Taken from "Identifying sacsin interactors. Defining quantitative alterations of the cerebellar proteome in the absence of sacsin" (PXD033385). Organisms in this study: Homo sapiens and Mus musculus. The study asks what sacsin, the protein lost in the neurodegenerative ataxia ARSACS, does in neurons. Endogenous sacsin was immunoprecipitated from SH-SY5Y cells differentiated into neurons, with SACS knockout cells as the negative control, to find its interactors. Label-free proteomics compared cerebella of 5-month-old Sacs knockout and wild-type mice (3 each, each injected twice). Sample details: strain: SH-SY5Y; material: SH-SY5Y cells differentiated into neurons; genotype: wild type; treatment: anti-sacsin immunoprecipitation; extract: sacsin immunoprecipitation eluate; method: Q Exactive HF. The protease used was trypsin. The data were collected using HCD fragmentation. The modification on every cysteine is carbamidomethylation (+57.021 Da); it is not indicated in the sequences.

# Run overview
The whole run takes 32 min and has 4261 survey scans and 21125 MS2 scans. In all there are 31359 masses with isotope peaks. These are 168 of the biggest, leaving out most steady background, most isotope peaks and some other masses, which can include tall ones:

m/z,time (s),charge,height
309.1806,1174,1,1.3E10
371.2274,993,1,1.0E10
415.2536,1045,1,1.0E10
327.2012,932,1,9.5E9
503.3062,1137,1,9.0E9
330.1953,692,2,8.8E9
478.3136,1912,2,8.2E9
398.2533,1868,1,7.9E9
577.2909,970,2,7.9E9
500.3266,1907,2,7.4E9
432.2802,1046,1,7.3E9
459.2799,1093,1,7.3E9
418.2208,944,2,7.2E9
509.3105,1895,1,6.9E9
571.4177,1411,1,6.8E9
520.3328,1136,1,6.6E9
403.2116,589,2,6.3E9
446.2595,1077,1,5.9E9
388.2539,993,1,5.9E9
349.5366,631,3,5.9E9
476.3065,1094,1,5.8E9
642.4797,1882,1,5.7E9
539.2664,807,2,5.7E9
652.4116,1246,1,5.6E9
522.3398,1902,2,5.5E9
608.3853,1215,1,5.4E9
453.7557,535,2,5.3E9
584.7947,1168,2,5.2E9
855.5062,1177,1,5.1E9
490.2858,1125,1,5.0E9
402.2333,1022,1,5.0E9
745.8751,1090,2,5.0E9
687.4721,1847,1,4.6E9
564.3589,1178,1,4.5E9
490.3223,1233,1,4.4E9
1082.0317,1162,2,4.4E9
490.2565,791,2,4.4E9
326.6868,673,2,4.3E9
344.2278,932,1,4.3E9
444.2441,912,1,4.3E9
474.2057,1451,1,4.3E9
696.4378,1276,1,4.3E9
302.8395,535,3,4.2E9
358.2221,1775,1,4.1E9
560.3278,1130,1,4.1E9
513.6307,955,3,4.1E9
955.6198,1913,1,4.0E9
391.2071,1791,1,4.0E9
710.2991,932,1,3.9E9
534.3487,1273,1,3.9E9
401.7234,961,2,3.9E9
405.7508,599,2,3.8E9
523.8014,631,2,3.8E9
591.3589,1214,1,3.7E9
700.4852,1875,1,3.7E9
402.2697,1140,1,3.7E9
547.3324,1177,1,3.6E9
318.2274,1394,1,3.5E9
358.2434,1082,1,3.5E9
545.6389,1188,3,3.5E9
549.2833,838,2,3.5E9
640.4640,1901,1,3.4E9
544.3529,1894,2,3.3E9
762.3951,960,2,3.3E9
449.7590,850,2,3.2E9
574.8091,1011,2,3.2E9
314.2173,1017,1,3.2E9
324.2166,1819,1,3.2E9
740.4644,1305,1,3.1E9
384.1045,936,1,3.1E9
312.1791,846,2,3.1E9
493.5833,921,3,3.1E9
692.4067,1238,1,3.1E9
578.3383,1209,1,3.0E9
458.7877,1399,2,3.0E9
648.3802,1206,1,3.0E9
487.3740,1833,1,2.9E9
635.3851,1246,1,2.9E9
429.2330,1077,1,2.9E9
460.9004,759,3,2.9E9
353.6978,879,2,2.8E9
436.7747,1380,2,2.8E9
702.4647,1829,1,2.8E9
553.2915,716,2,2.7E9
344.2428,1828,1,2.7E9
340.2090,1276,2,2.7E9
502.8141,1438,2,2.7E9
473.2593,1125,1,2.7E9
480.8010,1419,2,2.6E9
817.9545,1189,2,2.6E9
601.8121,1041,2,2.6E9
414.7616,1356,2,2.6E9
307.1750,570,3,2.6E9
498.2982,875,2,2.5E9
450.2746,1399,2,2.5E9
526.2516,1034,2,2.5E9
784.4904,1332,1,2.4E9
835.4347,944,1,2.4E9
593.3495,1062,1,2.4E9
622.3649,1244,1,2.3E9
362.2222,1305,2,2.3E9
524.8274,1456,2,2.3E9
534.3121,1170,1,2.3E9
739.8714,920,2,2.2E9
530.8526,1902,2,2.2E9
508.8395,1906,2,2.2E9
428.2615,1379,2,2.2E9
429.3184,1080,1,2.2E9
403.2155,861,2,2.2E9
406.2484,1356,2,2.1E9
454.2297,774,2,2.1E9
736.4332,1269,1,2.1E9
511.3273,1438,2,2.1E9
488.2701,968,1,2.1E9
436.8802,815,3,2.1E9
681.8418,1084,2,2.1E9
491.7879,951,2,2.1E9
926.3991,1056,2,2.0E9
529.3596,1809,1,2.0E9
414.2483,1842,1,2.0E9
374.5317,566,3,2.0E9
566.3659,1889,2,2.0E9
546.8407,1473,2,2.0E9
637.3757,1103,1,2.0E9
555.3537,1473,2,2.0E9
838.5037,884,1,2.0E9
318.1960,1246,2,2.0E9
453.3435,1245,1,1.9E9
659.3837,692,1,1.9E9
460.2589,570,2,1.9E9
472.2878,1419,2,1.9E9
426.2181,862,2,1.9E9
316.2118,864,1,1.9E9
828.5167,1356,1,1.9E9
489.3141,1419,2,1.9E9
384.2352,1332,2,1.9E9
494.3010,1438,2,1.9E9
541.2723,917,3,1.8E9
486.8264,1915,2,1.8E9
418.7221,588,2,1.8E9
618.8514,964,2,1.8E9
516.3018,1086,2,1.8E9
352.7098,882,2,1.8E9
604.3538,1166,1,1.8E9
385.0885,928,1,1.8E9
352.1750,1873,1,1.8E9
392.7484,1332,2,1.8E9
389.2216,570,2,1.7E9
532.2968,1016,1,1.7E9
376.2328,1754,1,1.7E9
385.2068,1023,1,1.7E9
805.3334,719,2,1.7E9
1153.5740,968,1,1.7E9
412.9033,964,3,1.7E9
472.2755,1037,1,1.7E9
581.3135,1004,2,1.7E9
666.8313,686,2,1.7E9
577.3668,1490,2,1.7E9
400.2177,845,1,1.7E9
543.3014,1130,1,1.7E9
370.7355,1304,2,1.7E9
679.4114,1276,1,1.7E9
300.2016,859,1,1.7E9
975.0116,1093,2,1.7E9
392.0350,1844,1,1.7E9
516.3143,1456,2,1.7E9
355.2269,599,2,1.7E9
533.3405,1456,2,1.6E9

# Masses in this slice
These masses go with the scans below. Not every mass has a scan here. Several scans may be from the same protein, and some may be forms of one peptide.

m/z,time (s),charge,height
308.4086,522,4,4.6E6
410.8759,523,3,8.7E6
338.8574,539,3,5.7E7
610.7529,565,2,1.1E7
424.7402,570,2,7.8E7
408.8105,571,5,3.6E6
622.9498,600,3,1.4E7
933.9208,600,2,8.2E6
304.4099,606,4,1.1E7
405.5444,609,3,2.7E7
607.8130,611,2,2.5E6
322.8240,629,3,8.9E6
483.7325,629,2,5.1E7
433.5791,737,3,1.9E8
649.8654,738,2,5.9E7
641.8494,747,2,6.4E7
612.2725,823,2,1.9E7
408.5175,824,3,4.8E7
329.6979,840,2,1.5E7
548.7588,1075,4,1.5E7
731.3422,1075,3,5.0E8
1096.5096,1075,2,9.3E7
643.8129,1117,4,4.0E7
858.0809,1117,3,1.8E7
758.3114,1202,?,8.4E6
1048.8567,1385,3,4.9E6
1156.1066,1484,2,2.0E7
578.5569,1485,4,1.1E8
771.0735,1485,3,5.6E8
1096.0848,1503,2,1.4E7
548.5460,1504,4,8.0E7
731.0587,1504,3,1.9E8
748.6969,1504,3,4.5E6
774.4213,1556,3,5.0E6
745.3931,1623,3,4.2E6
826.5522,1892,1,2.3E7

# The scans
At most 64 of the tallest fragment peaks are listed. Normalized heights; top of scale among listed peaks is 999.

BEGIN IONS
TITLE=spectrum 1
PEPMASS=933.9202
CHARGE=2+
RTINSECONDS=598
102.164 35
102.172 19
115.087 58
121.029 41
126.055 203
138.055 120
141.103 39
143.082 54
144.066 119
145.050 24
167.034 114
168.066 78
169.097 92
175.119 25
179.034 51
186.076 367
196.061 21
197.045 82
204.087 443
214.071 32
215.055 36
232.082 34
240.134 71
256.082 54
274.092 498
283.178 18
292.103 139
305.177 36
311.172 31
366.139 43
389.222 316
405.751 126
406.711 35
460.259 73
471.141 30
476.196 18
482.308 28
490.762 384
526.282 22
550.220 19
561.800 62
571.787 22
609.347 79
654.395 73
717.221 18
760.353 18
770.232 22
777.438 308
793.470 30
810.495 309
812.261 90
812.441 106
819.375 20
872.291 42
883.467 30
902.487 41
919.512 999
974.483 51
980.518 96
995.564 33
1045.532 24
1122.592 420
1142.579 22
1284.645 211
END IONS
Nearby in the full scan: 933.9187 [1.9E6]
Possible peptides: {"AAPAPT[+947.3230]HVR": 0.90}
Source protein: Neurosecretory protein VGF (VGF, O15240)
What each peak is: 115.087 a2, 138.055 HexNAc fragment, 141.103 internal-AP-CO, 143.082 b2, 144.066 HexNAc fragment, 168.066 HexNAc-2H2O, 169.097 internal-AP, 175.119 y1, 186.076 HexNAc-H2O, 204.087 HexNAc, 240.134 b3, 274.092 NeuAc-H2O, 283.178 a4, 292.103 NeuAc, 305.177 y5^2, 311.172 b4, 366.139 HexHexNAc, 389.222 y7^2, 460.259 Y0^2, 561.800 Y1^2, 609.347 y5, 777.438 y7, 919.512 Y0, 1122.592 Y1

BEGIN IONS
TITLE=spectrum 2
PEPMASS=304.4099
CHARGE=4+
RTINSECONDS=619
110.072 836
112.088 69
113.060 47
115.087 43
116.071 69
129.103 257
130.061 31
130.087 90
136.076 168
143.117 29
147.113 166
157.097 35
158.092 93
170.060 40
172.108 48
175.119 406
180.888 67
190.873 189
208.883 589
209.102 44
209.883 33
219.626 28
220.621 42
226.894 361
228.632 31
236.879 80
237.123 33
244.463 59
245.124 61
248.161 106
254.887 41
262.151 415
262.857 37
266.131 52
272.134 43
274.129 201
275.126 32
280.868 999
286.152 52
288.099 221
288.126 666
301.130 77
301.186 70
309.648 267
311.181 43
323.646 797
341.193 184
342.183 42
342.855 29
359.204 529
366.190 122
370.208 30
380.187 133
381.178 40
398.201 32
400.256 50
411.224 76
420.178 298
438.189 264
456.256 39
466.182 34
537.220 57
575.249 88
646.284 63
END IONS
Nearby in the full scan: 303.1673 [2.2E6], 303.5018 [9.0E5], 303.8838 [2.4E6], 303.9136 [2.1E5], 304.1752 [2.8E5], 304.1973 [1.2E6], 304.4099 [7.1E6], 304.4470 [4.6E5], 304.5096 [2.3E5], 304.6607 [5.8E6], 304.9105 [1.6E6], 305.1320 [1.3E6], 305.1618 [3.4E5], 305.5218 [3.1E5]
Possible peptides: {"HYHHALPPSR": 0.99}
Source protein: Neurosecretory protein VGF (VGF, O15240)
What each peak is: 110.072 immonium H, 112.088 immonium R-NH3, 136.076 immonium Y, 158.092 y1-NH3, 175.119 y1, 209.102 internal-HA, 219.626 y4-H2O^2, 228.632 y4^2, 245.124 y2-NH3, 262.151 y2, 275.126 internal-HH, 288.126 b4^2, 301.130 b2, 323.646 b5^2, 341.193 y3-H2O, 359.204 y3, 380.187 b6^2, 420.178 b3-H2O, 438.189 b3, 456.256 y4, 575.249 b4, 646.284 b5

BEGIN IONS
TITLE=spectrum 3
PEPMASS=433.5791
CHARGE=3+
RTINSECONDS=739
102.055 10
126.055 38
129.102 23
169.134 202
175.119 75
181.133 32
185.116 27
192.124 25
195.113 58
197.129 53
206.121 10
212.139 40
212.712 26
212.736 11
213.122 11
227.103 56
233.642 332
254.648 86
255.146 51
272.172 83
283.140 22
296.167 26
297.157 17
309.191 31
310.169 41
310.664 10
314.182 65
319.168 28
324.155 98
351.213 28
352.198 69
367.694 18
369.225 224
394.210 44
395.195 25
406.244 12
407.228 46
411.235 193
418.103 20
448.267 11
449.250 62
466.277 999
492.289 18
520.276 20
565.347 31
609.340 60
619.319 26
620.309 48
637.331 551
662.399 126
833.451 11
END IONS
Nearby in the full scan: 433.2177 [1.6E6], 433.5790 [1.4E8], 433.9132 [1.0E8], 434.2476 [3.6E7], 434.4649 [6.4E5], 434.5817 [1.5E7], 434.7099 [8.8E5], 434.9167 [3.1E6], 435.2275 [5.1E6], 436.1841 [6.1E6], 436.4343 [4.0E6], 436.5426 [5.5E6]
Possible peptides: {"KNAPPEPVPPPR": 0.99}
Source protein: Neurosecretory protein VGF (VGF, O15240)
What each peak is: 102.055 immonium E, 169.134 internal-PV-CO, 175.119 y1, 185.116 y3^2, 195.113 internal-PP, 197.129 internal-PV, 206.121 b4^2, 227.103 internal-PE, 233.642 y4^2, 254.648 b5^2, 255.146 y2-NH3, 272.172 y2, 283.140 internal-NAP, 297.157 b3-NH3, 314.182 b3, 319.168 b6^2, 324.155 internal-PPE, 351.213 y3-H2O, 352.198 y3-NH3, 367.694 b7^2, 369.225 y3, 394.210 b4-NH3, 395.195 internal-APPE, 411.235 b4, 448.267 y4-H2O, 449.250 y4-NH3, 466.277 y4, 520.276 internal-PPEPV, 565.347 y5, 609.340 a6, 619.319 b6-H2O, 620.309 b6-NH3, 637.331 b6, 662.399 y6, 833.451 b8

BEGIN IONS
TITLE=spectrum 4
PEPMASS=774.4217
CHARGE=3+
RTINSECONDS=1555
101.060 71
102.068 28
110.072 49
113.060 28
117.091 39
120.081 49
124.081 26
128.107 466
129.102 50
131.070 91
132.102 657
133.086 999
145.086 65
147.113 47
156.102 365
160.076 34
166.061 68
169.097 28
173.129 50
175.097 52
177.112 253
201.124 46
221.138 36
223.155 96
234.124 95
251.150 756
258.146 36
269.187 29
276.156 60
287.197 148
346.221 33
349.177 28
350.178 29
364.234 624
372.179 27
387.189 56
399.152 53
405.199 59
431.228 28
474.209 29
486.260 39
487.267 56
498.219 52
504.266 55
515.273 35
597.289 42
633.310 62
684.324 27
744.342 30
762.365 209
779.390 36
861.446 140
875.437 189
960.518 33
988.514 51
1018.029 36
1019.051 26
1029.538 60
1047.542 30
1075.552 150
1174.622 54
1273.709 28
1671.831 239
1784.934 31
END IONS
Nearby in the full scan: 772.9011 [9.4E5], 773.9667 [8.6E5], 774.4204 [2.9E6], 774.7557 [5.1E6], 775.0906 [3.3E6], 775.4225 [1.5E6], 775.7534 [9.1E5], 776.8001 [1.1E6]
Possible peptides: {"LHLPADDVVSIIEEVEEKRK as its M+2 isotope": 0.85}
Source protein: Neurosecretory protein VGF (VGF, O15240)
What each peak is: 110.072 immonium H, 129.102 y1-H2O, 147.113 y1, 223.155 a2, 251.150 b2, 346.221 b3-H2O, 364.234 b3, 372.179 internal-IEE, 387.189 internal-EEK, 399.152 internal-PADD, 431.228 b8^2, 498.219 internal-PADDV, 515.273 b10-H2O^2, 597.289 internal-PADDVV, 762.365 b7, 861.446 b8, 960.518 b9, 1029.538 b10-H2O, 1047.542 b10, 1273.709 b12

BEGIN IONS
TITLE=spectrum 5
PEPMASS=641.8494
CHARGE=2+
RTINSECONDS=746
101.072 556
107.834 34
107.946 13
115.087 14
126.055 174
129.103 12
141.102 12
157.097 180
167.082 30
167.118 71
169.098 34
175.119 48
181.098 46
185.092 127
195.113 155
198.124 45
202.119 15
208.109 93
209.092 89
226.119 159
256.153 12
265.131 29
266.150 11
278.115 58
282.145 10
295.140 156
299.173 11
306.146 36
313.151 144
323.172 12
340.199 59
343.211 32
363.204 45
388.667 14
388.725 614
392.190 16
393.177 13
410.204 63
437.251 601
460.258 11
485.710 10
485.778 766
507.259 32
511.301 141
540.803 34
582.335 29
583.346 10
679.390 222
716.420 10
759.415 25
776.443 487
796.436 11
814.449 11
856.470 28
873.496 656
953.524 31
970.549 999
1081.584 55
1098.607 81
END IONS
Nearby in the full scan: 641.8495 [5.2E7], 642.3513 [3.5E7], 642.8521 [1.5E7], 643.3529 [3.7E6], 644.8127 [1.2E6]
Possible peptides: {"SPQPPPPAPAPAR": 0.99}
Source protein: Neurosecretory protein VGF (VGF, O15240)
What each peak is: 101.072 immonium Q, 141.102 internal-PA-CO, 157.097 a2, 167.082 b2-H2O, 167.118 internal-PP-CO, 169.098 internal-PA, 175.119 y1, 185.092 b2, 195.113 internal-PP, 198.124 internal-PQ-CO, 226.119 internal-PQ, 266.150 internal-PPA, 295.140 b3-H2O, 313.151 b3, 323.172 internal-PQP, 340.199 y7^2, 343.211 y3, 363.204 internal-PPPA, 388.725 y8^2, 392.190 b4-H2O, 393.177 b4-NH3, 410.204 b4, 437.251 y9^2, 460.258 internal-PPPPA, 485.778 y10^2, 507.259 b5, 511.301 y5, 582.335 y6, 679.390 y7, 759.415 y8-NH3, 776.443 y8, 856.470 y9-NH3, 873.496 y9, 953.524 y10-NH3, 970.549 y10, 1081.584 y11-NH3, 1098.607 y11

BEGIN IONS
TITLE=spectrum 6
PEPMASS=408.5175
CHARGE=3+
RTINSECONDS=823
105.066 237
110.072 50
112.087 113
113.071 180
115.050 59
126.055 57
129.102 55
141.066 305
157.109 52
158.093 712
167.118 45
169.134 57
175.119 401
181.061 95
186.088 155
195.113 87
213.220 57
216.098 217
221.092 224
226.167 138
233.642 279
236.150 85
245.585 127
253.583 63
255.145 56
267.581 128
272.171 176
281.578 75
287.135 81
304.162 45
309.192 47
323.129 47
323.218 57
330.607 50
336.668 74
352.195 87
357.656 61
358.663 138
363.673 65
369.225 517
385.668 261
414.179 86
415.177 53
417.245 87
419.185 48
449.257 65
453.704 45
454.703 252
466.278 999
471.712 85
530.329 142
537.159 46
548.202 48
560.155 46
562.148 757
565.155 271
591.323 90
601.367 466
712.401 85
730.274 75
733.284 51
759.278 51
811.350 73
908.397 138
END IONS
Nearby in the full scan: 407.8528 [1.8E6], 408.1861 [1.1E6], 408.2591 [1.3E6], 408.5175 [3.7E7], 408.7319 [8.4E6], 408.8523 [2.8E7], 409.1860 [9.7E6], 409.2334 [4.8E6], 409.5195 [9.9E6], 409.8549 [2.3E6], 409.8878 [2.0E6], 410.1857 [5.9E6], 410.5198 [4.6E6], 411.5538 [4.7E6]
Compared with scan 3, this peptide measures about 75.18 Da lighter. Shared peaks include that scan's y1, y2, y3, y4 and y4^2. Shifted by that mass: that scan's b6 to 562.148 (b5 here).
Possible peptides: {"NAPPEPVPPPR with an iron(III) ion in place of three protons (+52.911 Da); the site is not settled": 0.90}
Source protein: Neurosecretory protein VGF (VGF, O15240)
What each peak is: 112.087 immonium R-NH3, 157.109 y1-H2O, 158.093 a2, 167.118 internal-PP-CO, 175.119 y1, 186.088 b2, 195.113 internal-PP, 233.642 y4^2, 255.145 a3, 272.171 y2, 352.195 y3-NH3, 369.225 y3, 466.278 y4, 562.148 b5

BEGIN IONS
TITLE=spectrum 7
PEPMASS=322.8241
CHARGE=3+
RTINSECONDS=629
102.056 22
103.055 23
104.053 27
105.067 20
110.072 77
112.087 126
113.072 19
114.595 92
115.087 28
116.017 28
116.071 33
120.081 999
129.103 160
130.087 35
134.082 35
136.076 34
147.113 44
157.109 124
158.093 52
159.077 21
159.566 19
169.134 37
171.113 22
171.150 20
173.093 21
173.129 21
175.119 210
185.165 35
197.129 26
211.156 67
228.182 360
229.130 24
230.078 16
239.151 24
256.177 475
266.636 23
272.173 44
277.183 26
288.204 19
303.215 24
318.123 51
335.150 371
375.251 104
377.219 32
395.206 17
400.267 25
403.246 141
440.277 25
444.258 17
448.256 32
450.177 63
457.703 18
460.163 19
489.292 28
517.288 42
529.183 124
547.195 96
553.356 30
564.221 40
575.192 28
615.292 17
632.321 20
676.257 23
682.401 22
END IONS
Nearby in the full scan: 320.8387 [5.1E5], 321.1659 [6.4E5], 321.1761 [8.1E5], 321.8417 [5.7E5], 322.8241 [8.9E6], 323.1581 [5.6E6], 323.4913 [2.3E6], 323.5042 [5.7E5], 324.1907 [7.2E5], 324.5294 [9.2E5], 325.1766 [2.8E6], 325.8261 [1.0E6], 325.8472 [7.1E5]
Possible peptides: {"RVFNDCR": 0.99}
Source protein: Guanine nucleotide-binding protein G(s) subunit alpha isoforms short (GNAS, P63092) (or a close relative)
What each peak is: 112.087 immonium R-NH3, 120.081 immonium F, 157.109 y1-H2O, 158.093 y1-NH3, 159.566 y2-NH3^2, 175.119 y1, 228.182 a2, 230.078 internal-ND, 239.151 b2-NH3, 256.177 b2, 318.123 y2-NH3, 335.150 y2, 375.251 a3, 403.246 b3, 450.177 y3, 489.292 a4, 517.288 b4, 547.195 y4-NH3, 564.221 y4, 615.292 b5-NH3, 632.321 b5

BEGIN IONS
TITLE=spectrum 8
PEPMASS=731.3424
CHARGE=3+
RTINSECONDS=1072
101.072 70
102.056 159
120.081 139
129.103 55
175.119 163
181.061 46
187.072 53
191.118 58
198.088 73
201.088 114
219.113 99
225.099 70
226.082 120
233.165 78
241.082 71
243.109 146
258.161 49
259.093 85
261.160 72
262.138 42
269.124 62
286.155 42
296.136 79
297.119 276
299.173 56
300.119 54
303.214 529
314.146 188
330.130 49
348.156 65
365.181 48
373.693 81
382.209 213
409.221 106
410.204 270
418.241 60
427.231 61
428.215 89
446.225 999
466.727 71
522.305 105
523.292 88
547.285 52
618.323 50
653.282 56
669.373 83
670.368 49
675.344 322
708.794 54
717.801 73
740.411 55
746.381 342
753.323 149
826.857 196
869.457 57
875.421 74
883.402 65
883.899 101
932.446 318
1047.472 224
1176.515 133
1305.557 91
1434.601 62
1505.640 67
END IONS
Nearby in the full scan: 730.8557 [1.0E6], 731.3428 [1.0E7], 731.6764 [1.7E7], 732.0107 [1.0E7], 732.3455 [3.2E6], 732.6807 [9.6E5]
Possible peptides: {"QNALLFAEEEDGEAGAEDKR": 0.99}
Source protein: Neurosecretory protein VGF (VGF, O15240)
What each peak is: 101.072 a1, 102.056 immonium E, 120.081 immonium F, 175.119 y1, 187.072 internal-GE, 191.118 internal-FA-CO, 201.088 internal-AE, 219.113 internal-FA, 225.099 b2-H2O, 226.082 b2-NH3, 233.165 internal-LF-CO, 241.082 internal-EE-H2O, 243.109 b2, 259.093 internal-EE, 261.160 internal-LF, 286.155 a3, 296.136 b3-H2O, 297.119 b3-NH3, 299.173 internal-NAL, 303.214 y2, 314.146 b3, 330.130 internal-AEE, 348.156 internal-FAE, 365.181 y7-NH3^2, 373.693 y7^2, 409.221 b4-H2O, 410.204 b4-NH3, 418.241 y3, 427.231 b4, 466.727 y9^2, 522.305 b5-H2O, 523.292 b5-NH3, 547.285 y4, 618.323 y5, 653.282 y12^2, 669.373 b6-H2O, 675.344 y6, 708.794 y13-H2O^2, 717.801 y13^2, 740.411 b7-H2O, 746.381 y7, 753.323 y14^2, 826.857 y15^2, 869.457 b8-H2O, 875.421 y8, 883.402 y16^2, 883.899 y16^2 13C, 932.446 y9, 1047.472 y10, 1176.515 y11, 1305.557 y12, 1434.601 y13, 1505.640 y14

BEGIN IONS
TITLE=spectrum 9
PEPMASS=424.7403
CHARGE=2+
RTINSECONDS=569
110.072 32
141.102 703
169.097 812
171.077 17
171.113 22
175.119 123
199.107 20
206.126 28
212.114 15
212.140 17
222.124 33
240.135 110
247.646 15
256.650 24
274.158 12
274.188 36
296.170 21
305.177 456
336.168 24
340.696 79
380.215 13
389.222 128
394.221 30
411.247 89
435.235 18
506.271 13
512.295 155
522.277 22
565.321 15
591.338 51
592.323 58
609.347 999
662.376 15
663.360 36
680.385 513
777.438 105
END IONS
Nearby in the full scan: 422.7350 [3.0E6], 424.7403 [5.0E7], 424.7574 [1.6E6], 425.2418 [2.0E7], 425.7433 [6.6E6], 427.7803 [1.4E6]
Possible peptides: {"APAPTHVR": 0.99}
Source protein: Neurosecretory protein VGF (VGF, O15240)
What each peak is: 110.072 immonium H, 141.102 a2, 169.097 b2, 171.113 internal-PT-CO, 175.119 y1, 199.107 internal-PT, 212.140 a3, 222.124 b3-H2O, 240.135 b3, 247.646 y4-H2O^2, 256.650 y4^2, 274.188 y2, 296.170 y5-H2O^2, 305.177 y5^2, 336.168 internal-PTH, 340.696 y6^2, 380.215 y7-H2O^2, 389.222 y7^2, 394.221 y3-NH3, 411.247 y3, 435.235 internal-PTHV, 512.295 y4, 591.338 y5-H2O, 592.323 y5-NH3, 609.347 y5, 662.376 y6-H2O, 663.360 y6-NH3, 680.385 y6, 777.438 y7

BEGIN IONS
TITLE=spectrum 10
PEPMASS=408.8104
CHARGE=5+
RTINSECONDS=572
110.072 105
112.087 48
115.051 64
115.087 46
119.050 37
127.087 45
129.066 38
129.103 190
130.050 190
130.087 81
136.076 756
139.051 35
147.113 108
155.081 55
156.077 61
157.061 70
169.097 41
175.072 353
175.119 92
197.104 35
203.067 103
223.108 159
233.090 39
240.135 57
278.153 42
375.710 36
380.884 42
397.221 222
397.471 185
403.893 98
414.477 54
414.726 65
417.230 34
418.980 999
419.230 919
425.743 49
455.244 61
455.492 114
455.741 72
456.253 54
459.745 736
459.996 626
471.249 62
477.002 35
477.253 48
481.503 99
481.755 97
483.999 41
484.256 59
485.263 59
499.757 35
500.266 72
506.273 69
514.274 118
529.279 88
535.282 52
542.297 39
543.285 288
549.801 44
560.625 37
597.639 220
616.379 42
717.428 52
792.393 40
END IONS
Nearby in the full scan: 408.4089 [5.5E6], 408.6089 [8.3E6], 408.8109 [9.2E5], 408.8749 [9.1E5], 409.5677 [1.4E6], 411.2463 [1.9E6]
Possible peptides: no confident match

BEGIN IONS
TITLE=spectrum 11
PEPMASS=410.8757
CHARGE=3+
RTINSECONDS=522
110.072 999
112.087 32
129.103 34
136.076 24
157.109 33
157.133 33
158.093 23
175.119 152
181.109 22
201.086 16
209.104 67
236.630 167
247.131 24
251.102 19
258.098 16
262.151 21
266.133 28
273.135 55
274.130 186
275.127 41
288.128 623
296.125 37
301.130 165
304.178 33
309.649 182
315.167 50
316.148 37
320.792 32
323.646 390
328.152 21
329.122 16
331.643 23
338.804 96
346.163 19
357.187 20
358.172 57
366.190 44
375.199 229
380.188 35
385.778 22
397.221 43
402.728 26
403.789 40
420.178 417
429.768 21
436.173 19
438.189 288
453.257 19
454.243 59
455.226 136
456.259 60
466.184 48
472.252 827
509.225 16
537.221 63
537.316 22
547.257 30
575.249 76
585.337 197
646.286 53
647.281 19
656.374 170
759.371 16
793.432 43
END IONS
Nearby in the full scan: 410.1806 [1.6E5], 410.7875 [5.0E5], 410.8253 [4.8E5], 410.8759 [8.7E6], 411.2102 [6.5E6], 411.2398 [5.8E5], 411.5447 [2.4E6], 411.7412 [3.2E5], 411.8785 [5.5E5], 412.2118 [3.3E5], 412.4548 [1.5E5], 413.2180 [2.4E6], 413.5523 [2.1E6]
Compared with scan 2, the neutral mass is about 15.99 Da heavier. Shared peaks include that scan's b3, b4, b4^2, b5, b5^2, b6^2, y1 and y2. Moved by the same mass, divided by the ion's charge: that scan's y3 to 375.199, y4 to 472.252, y4^2 to 236.630.
Possible peptides: {"HYHHALPP[+15.9949]SR": 0.90}
Source protein: Neurosecretory protein VGF (VGF, O15240)
What each peak is: 110.072 immonium H, 112.087 immonium R-NH3, 136.076 immonium Y, 157.109 y1-H2O, 158.093 y1-NH3, 175.119 y1, 181.109 internal-HA-CO, 201.086 internal-P[+15.9949]S, 209.104 internal-HA, 236.630 y4^2, 247.131 internal-HH-CO, 262.151 y2, 273.135 a2, 275.127 internal-HH, 288.128 b4^2, 301.130 b2, 323.646 b5^2, 346.163 internal-HHA, 357.187 y3-H2O, 358.172 y3-NH3, 375.199 y3, 380.188 b6^2, 397.221 y7^2, 420.178 b3-H2O, 438.189 b3, 454.243 y4-H2O, 455.226 y4-NH3, 472.252 y4, 509.225 internal-YHHA, 547.257 a4, 575.249 b4, 585.337 y5, 646.286 b5, 656.374 y6, 759.371 b6, 793.432 y7

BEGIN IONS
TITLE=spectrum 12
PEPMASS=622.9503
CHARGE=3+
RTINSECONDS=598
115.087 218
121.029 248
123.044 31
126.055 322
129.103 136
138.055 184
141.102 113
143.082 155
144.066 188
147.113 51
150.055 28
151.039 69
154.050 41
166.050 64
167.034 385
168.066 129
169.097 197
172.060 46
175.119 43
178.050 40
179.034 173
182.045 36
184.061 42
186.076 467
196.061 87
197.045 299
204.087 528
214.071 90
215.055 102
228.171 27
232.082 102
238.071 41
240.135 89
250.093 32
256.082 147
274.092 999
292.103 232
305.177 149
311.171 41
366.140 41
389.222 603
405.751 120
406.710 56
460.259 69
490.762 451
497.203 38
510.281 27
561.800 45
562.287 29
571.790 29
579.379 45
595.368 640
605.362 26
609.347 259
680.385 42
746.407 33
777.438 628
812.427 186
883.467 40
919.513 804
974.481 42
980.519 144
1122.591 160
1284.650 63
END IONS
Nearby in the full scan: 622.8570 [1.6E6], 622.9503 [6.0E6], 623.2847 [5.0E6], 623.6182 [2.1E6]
Possible peptides: {"AAPAPT[+947.3230]HVR": 0.90}
Source protein: Neurosecretory protein VGF (VGF, O15240)
What each peak is: 115.087 a2, 138.055 HexNAc fragment, 141.102 internal-AP-CO, 143.082 b2, 144.066 HexNAc fragment, 168.066 HexNAc-2H2O, 169.097 internal-AP, 175.119 y1, 186.076 HexNAc-H2O, 204.087 HexNAc, 240.135 b3, 274.092 NeuAc-H2O, 292.103 NeuAc, 305.177 y5^2, 311.171 b4, 366.140 HexHexNAc, 389.222 y7^2, 460.259 Y0^2, 561.800 Y1^2, 609.347 y5, 680.385 y6, 777.438 y7, 919.513 Y0, 1122.591 Y1

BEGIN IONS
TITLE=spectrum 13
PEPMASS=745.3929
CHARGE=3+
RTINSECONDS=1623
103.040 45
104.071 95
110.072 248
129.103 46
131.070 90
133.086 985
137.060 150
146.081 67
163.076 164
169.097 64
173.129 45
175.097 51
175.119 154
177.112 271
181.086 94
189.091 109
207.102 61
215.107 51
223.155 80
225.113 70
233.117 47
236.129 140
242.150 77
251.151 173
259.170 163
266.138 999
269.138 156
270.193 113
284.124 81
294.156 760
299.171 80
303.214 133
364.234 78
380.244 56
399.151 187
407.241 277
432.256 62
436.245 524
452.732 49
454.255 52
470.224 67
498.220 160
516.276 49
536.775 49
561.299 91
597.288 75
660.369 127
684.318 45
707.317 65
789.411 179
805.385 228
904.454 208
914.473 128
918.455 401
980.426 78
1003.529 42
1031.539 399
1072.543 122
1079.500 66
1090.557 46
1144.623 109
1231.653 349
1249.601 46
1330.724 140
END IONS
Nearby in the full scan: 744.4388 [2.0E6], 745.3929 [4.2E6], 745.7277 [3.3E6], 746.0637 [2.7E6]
Possible peptides: {"[+43.0058]-LHLPADDVVSIIEEVEEKR": 0.75}
Source protein: Neurosecretory protein VGF (VGF, O15240), if the peptide is right
What each peak is: 110.072 immonium H, 129.103 a1, 169.097 internal-PA, 175.119 y1, 223.155 internal-HL-CO, 251.151 internal-HL, 284.124 internal-PAD, 294.156 b2, 303.214 y2, 399.151 internal-PADD, 407.241 b3, 432.256 y3, 452.732 b8^2, 498.220 internal-PADDV, 516.276 y8^2, 536.775 b10-H2O^2, 561.299 y4, 597.288 internal-PADDVV, 660.369 y5, 789.411 y6, 805.385 b7, 904.454 b8, 914.473 y16^2, 918.455 y7, 1003.529 b9, 1031.539 y8, 1072.543 b10-H2O, 1090.557 b10, 1144.623 y9, 1231.653 y10, 1330.724 y11

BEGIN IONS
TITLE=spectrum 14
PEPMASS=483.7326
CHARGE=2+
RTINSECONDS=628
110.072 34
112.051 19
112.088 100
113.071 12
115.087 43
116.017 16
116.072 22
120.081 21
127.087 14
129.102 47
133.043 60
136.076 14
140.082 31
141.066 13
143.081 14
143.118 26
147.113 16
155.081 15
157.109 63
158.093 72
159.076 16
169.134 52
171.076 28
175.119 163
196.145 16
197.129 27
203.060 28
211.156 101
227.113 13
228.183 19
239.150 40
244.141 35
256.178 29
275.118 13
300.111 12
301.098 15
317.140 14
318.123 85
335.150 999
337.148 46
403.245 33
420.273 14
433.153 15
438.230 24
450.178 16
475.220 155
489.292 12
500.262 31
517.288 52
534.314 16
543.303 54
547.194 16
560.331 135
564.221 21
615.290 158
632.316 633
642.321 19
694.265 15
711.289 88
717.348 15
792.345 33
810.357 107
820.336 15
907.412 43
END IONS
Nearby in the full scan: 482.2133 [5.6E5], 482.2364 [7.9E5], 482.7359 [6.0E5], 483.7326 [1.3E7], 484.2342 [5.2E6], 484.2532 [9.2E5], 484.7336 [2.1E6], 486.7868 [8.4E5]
Same neutral mass as scan 7, at another charge and at about the same time. Shared peaks include that scan's b2, b3, b4, b5, y1, y2, y3 and y4.
Possible peptides: {"RVFNDCR": 0.99}
Source protein: Guanine nucleotide-binding protein G(s) subunit alpha isoforms short (GNAS, P63092) (or a close relative)
What each peak is: 112.088 immonium R-NH3, 120.081 immonium F, 133.043 immonium C(cam), 157.109 y1-H2O, 158.093 y1-NH3, 175.119 y1, 228.183 a2, 239.150 b2-NH3, 256.178 b2, 317.140 y2-H2O, 318.123 y2-NH3, 335.150 y2, 403.245 b3, 433.153 y3-NH3, 450.178 y3, 475.220 prec-NH3^2, 489.292 a4, 500.262 b4-NH3, 517.288 b4, 547.194 y4-NH3, 564.221 y4, 615.290 b5-NH3, 632.316 b5, 694.265 y5-NH3, 711.289 y5, 792.345 b6, 810.357 y6

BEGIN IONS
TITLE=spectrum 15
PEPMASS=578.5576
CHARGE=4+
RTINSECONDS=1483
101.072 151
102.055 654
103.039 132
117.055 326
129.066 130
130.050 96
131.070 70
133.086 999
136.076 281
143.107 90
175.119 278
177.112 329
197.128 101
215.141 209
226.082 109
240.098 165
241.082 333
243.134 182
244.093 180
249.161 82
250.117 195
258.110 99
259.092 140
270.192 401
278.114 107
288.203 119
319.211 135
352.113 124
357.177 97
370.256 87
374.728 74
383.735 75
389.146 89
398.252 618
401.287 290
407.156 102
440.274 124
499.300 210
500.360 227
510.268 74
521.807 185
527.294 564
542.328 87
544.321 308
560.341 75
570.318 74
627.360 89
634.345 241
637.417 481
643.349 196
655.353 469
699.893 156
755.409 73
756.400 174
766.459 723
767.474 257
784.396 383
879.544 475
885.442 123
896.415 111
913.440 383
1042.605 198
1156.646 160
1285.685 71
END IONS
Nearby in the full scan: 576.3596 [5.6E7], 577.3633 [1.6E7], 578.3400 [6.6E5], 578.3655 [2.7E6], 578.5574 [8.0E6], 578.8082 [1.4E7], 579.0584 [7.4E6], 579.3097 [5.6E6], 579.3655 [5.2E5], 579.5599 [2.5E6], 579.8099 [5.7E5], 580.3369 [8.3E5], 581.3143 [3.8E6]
Possible peptides: {"RLQEQEELENYIEHVLLR": 0.99}
Source protein: Neurosecretory protein VGF (VGF, O15240)
What each peak is: 101.072 immonium Q, 102.055 immonium E, 136.076 immonium Y, 175.119 y1, 215.141 internal-EL-CO, 226.082 internal-EN-H2O, 240.098 internal-QE-H2O, 241.082 internal-EE-H2O, 243.134 internal-EL, 244.093 internal-EN, 250.117 internal-NY-CO, 258.110 internal-QE, 259.092 internal-EE, 270.192 b2, 278.114 internal-NY, 288.203 y2, 319.211 y5^2, 357.177 internal-LEN, 370.256 a3, 374.728 y6-H2O^2, 383.735 y6^2, 389.146 internal-ENY-H2O, 398.252 b3, 401.287 y3, 407.156 internal-ENY, 440.274 y7^2, 499.300 a4, 500.360 y4, 510.268 b4-NH3, 521.807 y8^2, 527.294 b4, 570.318 y9-NH3^2, 627.360 a5, 634.345 y10-H2O^2, 637.417 y5, 643.349 y10^2, 655.353 b5, 699.893 y11^2, 755.409 y12-H2O^2, 756.400 a6, 766.459 y6, 784.396 b6, 879.544 y7, 885.442 a7, 896.415 b7-NH3, 913.440 b7, 1042.605 y8, 1156.646 y9, 1285.685 y10

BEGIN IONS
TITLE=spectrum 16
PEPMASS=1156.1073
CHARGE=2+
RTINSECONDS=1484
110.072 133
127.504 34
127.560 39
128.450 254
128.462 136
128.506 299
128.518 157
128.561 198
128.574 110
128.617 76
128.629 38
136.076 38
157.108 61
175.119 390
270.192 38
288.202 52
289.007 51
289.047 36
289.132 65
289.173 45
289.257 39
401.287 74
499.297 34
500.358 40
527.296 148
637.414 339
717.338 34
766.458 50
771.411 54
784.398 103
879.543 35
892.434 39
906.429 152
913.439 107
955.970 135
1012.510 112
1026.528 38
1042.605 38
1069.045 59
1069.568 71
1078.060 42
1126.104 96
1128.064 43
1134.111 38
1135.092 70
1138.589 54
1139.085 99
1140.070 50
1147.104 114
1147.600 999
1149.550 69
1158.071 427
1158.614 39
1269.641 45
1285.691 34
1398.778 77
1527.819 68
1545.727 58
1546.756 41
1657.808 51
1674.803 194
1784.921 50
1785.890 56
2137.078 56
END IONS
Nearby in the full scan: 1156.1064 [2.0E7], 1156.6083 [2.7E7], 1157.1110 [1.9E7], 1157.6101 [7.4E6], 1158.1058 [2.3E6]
Same neutral mass as scan 15, in a different charge state and at about the same time. Shared peaks include scan 15's y2, y3, y4, y5, y6, y7, y8 and y10.
Possible peptides: {"RLQEQEELENYIEHVLLR": 0.99}
Source protein: Neurosecretory protein VGF (VGF, O15240)
What each peak is: 110.072 immonium H, 136.076 immonium Y, 157.108 y1-H2O, 175.119 y1, 270.192 b2, 288.202 y2, 401.287 y3, 499.297 a4, 500.358 y4, 527.296 b4, 637.414 y5, 766.458 y6, 784.398 b6, 879.543 y7, 906.429 b14^2, 913.439 b7, 955.970 b15^2, 1012.510 b16^2, 1026.528 b8, 1042.605 y8, 1069.045 b17^2, 1078.060 y17^2, 1147.104 prec-H2O^2, 1147.600 prec-NH3^2, 1285.691 y10, 1398.778 y11, 1527.819 y12, 1674.803 b13, 1784.921 y14, 2137.078 b17

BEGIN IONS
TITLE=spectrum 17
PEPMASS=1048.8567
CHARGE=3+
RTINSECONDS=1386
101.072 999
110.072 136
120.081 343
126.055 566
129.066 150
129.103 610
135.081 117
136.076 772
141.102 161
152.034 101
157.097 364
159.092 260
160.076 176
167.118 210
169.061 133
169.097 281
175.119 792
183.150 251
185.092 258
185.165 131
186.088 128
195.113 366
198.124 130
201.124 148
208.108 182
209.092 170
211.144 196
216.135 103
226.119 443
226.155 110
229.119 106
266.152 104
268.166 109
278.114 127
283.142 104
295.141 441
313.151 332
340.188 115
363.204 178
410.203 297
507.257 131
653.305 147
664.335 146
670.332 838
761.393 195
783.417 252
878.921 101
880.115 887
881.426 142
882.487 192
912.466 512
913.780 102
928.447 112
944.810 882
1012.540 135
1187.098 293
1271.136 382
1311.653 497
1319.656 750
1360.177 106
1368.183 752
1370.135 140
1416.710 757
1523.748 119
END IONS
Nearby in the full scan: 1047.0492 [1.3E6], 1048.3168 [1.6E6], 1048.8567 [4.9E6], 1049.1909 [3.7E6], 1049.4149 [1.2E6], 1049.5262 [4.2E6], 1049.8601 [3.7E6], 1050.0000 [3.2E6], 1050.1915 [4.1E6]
Compared with scan 5, the neutral mass is about 1861.86 Da heavier. Shared peaks include that scan's b2, b3, b4, b5 and y1. Moved by the same mass, divided by the ion's charge: that scan's y7^2 to 1271.136 (y22^2 here), y8^2 to 1319.656 (y23^2 here), y9^2 to 1368.183 (y24^2 here), y10^2 to 1416.710 (y25^2 here).
Possible peptides: {"SPQPPPPAPAPARDELPDWNEVLPPWDR": 0.90}
Source protein: Neurosecretory protein VGF (VGF, O15240)
What each peak is: 101.072 immonium Q, 141.102 internal-PA-CO, 157.097 a2, 159.092 immonium W, 167.118 internal-PP-CO, 169.097 internal-PA, 175.119 y1, 183.150 internal-LP-CO, 185.092 b2, 195.113 internal-PP, 198.124 internal-PQ-CO, 201.124 internal-EV-CO, 211.144 internal-LP, 226.119 internal-PQ, 229.119 internal-EV, 266.152 internal-PPA, 295.141 b3-H2O, 313.151 b3, 340.188 internal-ELP, 363.204 internal-PPPA, 410.203 b4, 507.257 b5, 653.305 y5-NH3, 670.332 y5, 783.417 y6, 882.487 y7, 944.810 y25^3, 1187.098 y20^2, 1271.136 y22^2, 1311.653 y10, 1319.656 y23^2, 1368.183 y24^2, 1416.710 y25^2

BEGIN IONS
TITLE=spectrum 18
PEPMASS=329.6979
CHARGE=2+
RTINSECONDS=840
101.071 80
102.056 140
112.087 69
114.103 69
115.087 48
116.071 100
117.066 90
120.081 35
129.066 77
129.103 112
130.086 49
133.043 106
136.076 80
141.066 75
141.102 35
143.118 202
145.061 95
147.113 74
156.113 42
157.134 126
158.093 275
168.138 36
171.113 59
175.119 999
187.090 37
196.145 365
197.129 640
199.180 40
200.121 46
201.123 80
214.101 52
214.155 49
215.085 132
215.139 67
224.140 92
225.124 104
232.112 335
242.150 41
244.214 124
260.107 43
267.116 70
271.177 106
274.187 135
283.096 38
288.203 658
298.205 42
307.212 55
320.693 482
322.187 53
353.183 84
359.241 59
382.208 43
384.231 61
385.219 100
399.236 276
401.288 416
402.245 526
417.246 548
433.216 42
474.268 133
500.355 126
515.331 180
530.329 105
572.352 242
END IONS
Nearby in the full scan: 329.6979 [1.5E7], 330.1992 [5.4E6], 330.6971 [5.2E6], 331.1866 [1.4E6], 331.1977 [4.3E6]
Possible peptides: unidentified

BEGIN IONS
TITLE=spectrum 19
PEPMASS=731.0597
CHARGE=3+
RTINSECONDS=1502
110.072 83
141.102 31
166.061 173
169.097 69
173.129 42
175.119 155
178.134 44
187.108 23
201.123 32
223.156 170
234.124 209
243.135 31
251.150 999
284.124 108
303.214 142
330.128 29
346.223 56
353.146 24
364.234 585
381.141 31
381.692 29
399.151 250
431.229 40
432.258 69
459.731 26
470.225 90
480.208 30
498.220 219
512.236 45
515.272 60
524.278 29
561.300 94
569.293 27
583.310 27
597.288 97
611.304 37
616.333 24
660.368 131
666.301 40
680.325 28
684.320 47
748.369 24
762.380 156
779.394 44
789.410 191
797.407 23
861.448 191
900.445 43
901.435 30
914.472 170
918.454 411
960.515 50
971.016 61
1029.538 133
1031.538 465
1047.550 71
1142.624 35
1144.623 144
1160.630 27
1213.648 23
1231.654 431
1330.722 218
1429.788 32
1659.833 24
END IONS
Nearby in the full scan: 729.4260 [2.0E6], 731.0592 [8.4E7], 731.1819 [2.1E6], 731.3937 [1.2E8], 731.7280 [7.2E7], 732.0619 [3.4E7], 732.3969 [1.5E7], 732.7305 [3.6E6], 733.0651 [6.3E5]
Possible peptides: {"LHLPADDVVSIIEEVEEKR": 0.99}
Source protein: Neurosecretory protein VGF (VGF, O15240)
What each peak is: 110.072 immonium H, 141.102 internal-PA-CO, 169.097 internal-PA, 173.129 internal-SI-CO, 175.119 y1, 187.108 internal-VS, 201.123 internal-SI, 223.156 a2, 243.135 internal-IE, 251.150 b2, 284.124 internal-PAD, 303.214 y2, 330.128 internal-DDV, 346.223 b3-H2O, 364.234 b3, 381.692 b7^2, 399.151 internal-PADD, 431.229 b8^2, 432.258 y3, 459.731 y7^2, 498.220 internal-PADDV, 515.272 b10-H2O^2, 524.278 b10^2, 561.300 y4, 597.288 internal-PADDVV, 616.333 y10^2, 660.368 y5, 762.380 b7, 789.410 y6, 861.448 b8, 900.445 y7-H2O, 901.435 y7-NH3, 914.472 y16^2, 918.454 y7, 960.515 b9, 971.016 y17^2, 1029.538 b10-H2O, 1031.538 y8, 1047.550 b10, 1142.624 b11-H2O, 1144.623 y9, 1160.630 b11, 1213.648 y10-H2O, 1231.654 y10, 1330.722 y11, 1429.788 y12, 1659.833 y14

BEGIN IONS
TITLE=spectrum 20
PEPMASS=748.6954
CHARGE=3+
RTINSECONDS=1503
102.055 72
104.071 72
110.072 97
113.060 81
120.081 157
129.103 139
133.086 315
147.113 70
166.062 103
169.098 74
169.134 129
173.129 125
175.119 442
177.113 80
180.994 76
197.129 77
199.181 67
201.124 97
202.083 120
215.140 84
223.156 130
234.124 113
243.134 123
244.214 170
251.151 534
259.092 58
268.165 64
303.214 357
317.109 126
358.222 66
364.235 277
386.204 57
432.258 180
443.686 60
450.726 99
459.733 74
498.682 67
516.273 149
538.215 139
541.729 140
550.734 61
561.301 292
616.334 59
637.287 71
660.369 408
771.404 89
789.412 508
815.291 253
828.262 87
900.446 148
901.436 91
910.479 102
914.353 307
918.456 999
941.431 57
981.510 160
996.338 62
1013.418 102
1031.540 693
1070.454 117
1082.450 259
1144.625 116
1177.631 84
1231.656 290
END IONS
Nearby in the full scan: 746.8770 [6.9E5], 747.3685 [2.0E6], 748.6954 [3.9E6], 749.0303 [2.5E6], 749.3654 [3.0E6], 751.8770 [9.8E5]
Compared with scan 19, this peptide measures about 52.91 Da heavier. Recurring here: that scan's y5, y6, y7, y7^2, y8, y9, y10 and y10^2. Moved by the same mass, divided by the ion's charge: that scan's b7 to 815.291, b8 to 914.353, b10^2 to 550.734.
Possible peptides: {"LHLPADDVVSIIEEVEEKR, carrying an iron(III) ion in place of three protons (+52.911 Da) at an undetermined site": 0.90}
Source protein: Neurosecretory protein VGF (VGF, O15240)
What each peak is: 102.055 immonium E, 110.072 immonium H, 169.098 internal-PA, 173.129 internal-SI-CO, 175.119 y1, 201.124 internal-SI, 215.140 internal-IE-CO, 223.156 a2, 243.134 internal-IE, 251.151 b2, 259.092 internal-EE, 303.214 y2, 364.235 b3, 386.204 y6-H2O^2, 432.258 y3, 450.726 y7-H2O^2, 459.733 y7^2, 516.273 y8^2, 541.729 b10-H2O^2, 550.734 b10^2, 561.301 y4, 616.334 y10^2, 660.369 y5, 771.404 y6-H2O, 789.412 y6, 815.291 b7, 900.446 y7-H2O, 901.436 y7-NH3, 914.353 b8, 918.456 y7, 1031.540 y8, 1082.450 b10-H2O, 1144.625 y9, 1231.656 y10

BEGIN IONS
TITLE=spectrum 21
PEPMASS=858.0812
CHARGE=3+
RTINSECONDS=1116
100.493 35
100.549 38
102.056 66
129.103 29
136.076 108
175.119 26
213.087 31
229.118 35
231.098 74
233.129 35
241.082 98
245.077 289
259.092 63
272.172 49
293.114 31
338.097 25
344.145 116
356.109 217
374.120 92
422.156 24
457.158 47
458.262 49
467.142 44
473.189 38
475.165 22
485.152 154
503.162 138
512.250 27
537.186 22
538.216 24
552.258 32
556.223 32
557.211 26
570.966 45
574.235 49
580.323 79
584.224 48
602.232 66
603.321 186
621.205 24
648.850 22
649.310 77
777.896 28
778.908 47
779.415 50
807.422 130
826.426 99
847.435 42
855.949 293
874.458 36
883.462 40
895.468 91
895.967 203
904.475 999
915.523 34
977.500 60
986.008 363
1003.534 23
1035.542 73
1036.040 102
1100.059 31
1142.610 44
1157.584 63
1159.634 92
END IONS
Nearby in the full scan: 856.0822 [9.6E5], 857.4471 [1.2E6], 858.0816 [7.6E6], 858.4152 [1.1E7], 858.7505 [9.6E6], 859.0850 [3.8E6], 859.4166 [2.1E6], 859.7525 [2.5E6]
Possible peptides: {"EEDEVYPPGPYHPFPNYIRPR": 0.99}
Source protein: Neurosecretory protein VGF (VGF, O15240)
What each peak is: 102.056 a1, 136.076 immonium Y, 175.119 y1, 229.118 internal-EV, 231.098 a2, 241.082 b2-H2O, 245.077 internal-ED, 259.092 b2, 272.172 y2, 344.145 internal-DEV, 356.109 b3-H2O, 374.120 b3, 458.262 y7^2, 473.189 internal-EDEV, 475.165 a4, 485.152 b4-H2O, 503.162 b4, 512.250 internal-PPGPY, 552.258 internal-PGPYH, 574.235 a5, 580.323 y9^2, 584.224 b5-H2O, 602.232 b5, 648.850 y10^2, 649.310 internal-PPGPYH, 778.908 y12^2, 779.415 y12^2 13C, 807.422 y13^2, 847.435 y14-NH3^2, 855.949 y14^2, 895.967 y15-NH3^2, 904.475 y15^2, 915.523 y7, 977.500 y16-NH3^2, 986.008 y16^2, 1035.542 y17^2, 1036.040 y17^2 13C, 1100.059 y18^2, 1142.610 y9-NH3, 1157.584 y19^2, 1159.634 y9

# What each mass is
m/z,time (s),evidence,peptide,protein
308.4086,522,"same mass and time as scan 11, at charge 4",HYHHALPP[+15.9949]SR,VGF
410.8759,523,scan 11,HYHHALPP[+15.9949]SR,VGF
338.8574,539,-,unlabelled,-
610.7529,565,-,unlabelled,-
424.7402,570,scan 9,APAPTHVR,VGF
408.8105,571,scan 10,unlabelled,-
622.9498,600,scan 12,AAPAPT[+947.3230]HVR,VGF
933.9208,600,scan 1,AAPAPT[+947.3230]HVR,VGF
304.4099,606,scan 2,HYHHALPPSR,VGF
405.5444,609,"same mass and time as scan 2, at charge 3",HYHHALPPSR,VGF
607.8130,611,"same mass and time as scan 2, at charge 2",HYHHALPPSR,VGF
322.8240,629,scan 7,RVFNDCR,GNAS (or a close relative)
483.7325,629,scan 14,RVFNDCR,GNAS (or a close relative)
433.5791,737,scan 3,KNAPPEPVPPPR,VGF
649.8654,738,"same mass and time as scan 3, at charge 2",KNAPPEPVPPPR,VGF
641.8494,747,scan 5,SPQPPPPAPAPAR,VGF
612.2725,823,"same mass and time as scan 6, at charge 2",NAPPEPVPPPR + an iron(III) ion in place of three protons (+52.911 Da) (site open),VGF
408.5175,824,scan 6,NAPPEPVPPPR with an iron(III) ion in place of three protons (+52.911 Da); the site is not settled,VGF
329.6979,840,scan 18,unlabelled,-
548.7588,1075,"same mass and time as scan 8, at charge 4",QNALLFAEEEDGEAGAEDKR,VGF
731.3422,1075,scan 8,QNALLFAEEEDGEAGAEDKR,VGF
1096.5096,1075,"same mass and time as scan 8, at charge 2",QNALLFAEEEDGEAGAEDKR,VGF
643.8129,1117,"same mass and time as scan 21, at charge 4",EEDEVYPPGPYHPFPNYIRPR,VGF
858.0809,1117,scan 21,EEDEVYPPGPYHPFPNYIRPR,VGF
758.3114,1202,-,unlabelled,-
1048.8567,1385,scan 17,SPQPPPPAPAPARDELPDWNEVLPPWDR,VGF
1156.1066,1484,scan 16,RLQEQEELENYIEHVLLR,VGF
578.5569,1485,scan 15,RLQEQEELENYIEHVLLR,VGF
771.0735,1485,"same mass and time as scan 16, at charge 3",RLQEQEELENYIEHVLLR,VGF
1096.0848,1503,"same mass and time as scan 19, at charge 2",LHLPADDVVSIIEEVEEKR,VGF
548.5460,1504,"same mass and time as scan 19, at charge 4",LHLPADDVVSIIEEVEEKR,VGF
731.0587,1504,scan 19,LHLPADDVVSIIEEVEEKR,VGF
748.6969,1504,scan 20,"LHLPADDVVSIIEEVEEKR plus an iron(III) ion in place of three protons (+52.911 Da), site not determined",VGF
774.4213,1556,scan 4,LHLPADDVVSIIEEVEEKRK as its M+2 isotope,VGF
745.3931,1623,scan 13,[+43.0058]-LHLPADDVVSIIEEVEEKR (uncertain),"VGF, if the peptide is right"
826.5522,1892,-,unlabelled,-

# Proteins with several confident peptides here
- Scans 1, 2, 3, 4, 5, 6, 8, 9, 11, 12, 15, 16, 17, 19, 20 and 21: 12 peptides of Neurosecretory protein VGF (VGF, O15240). These scans cover residues 400-419, 462-481, 484-553, 565-574 and 596-613 of its 615 residues. Scan 13 may belong here too.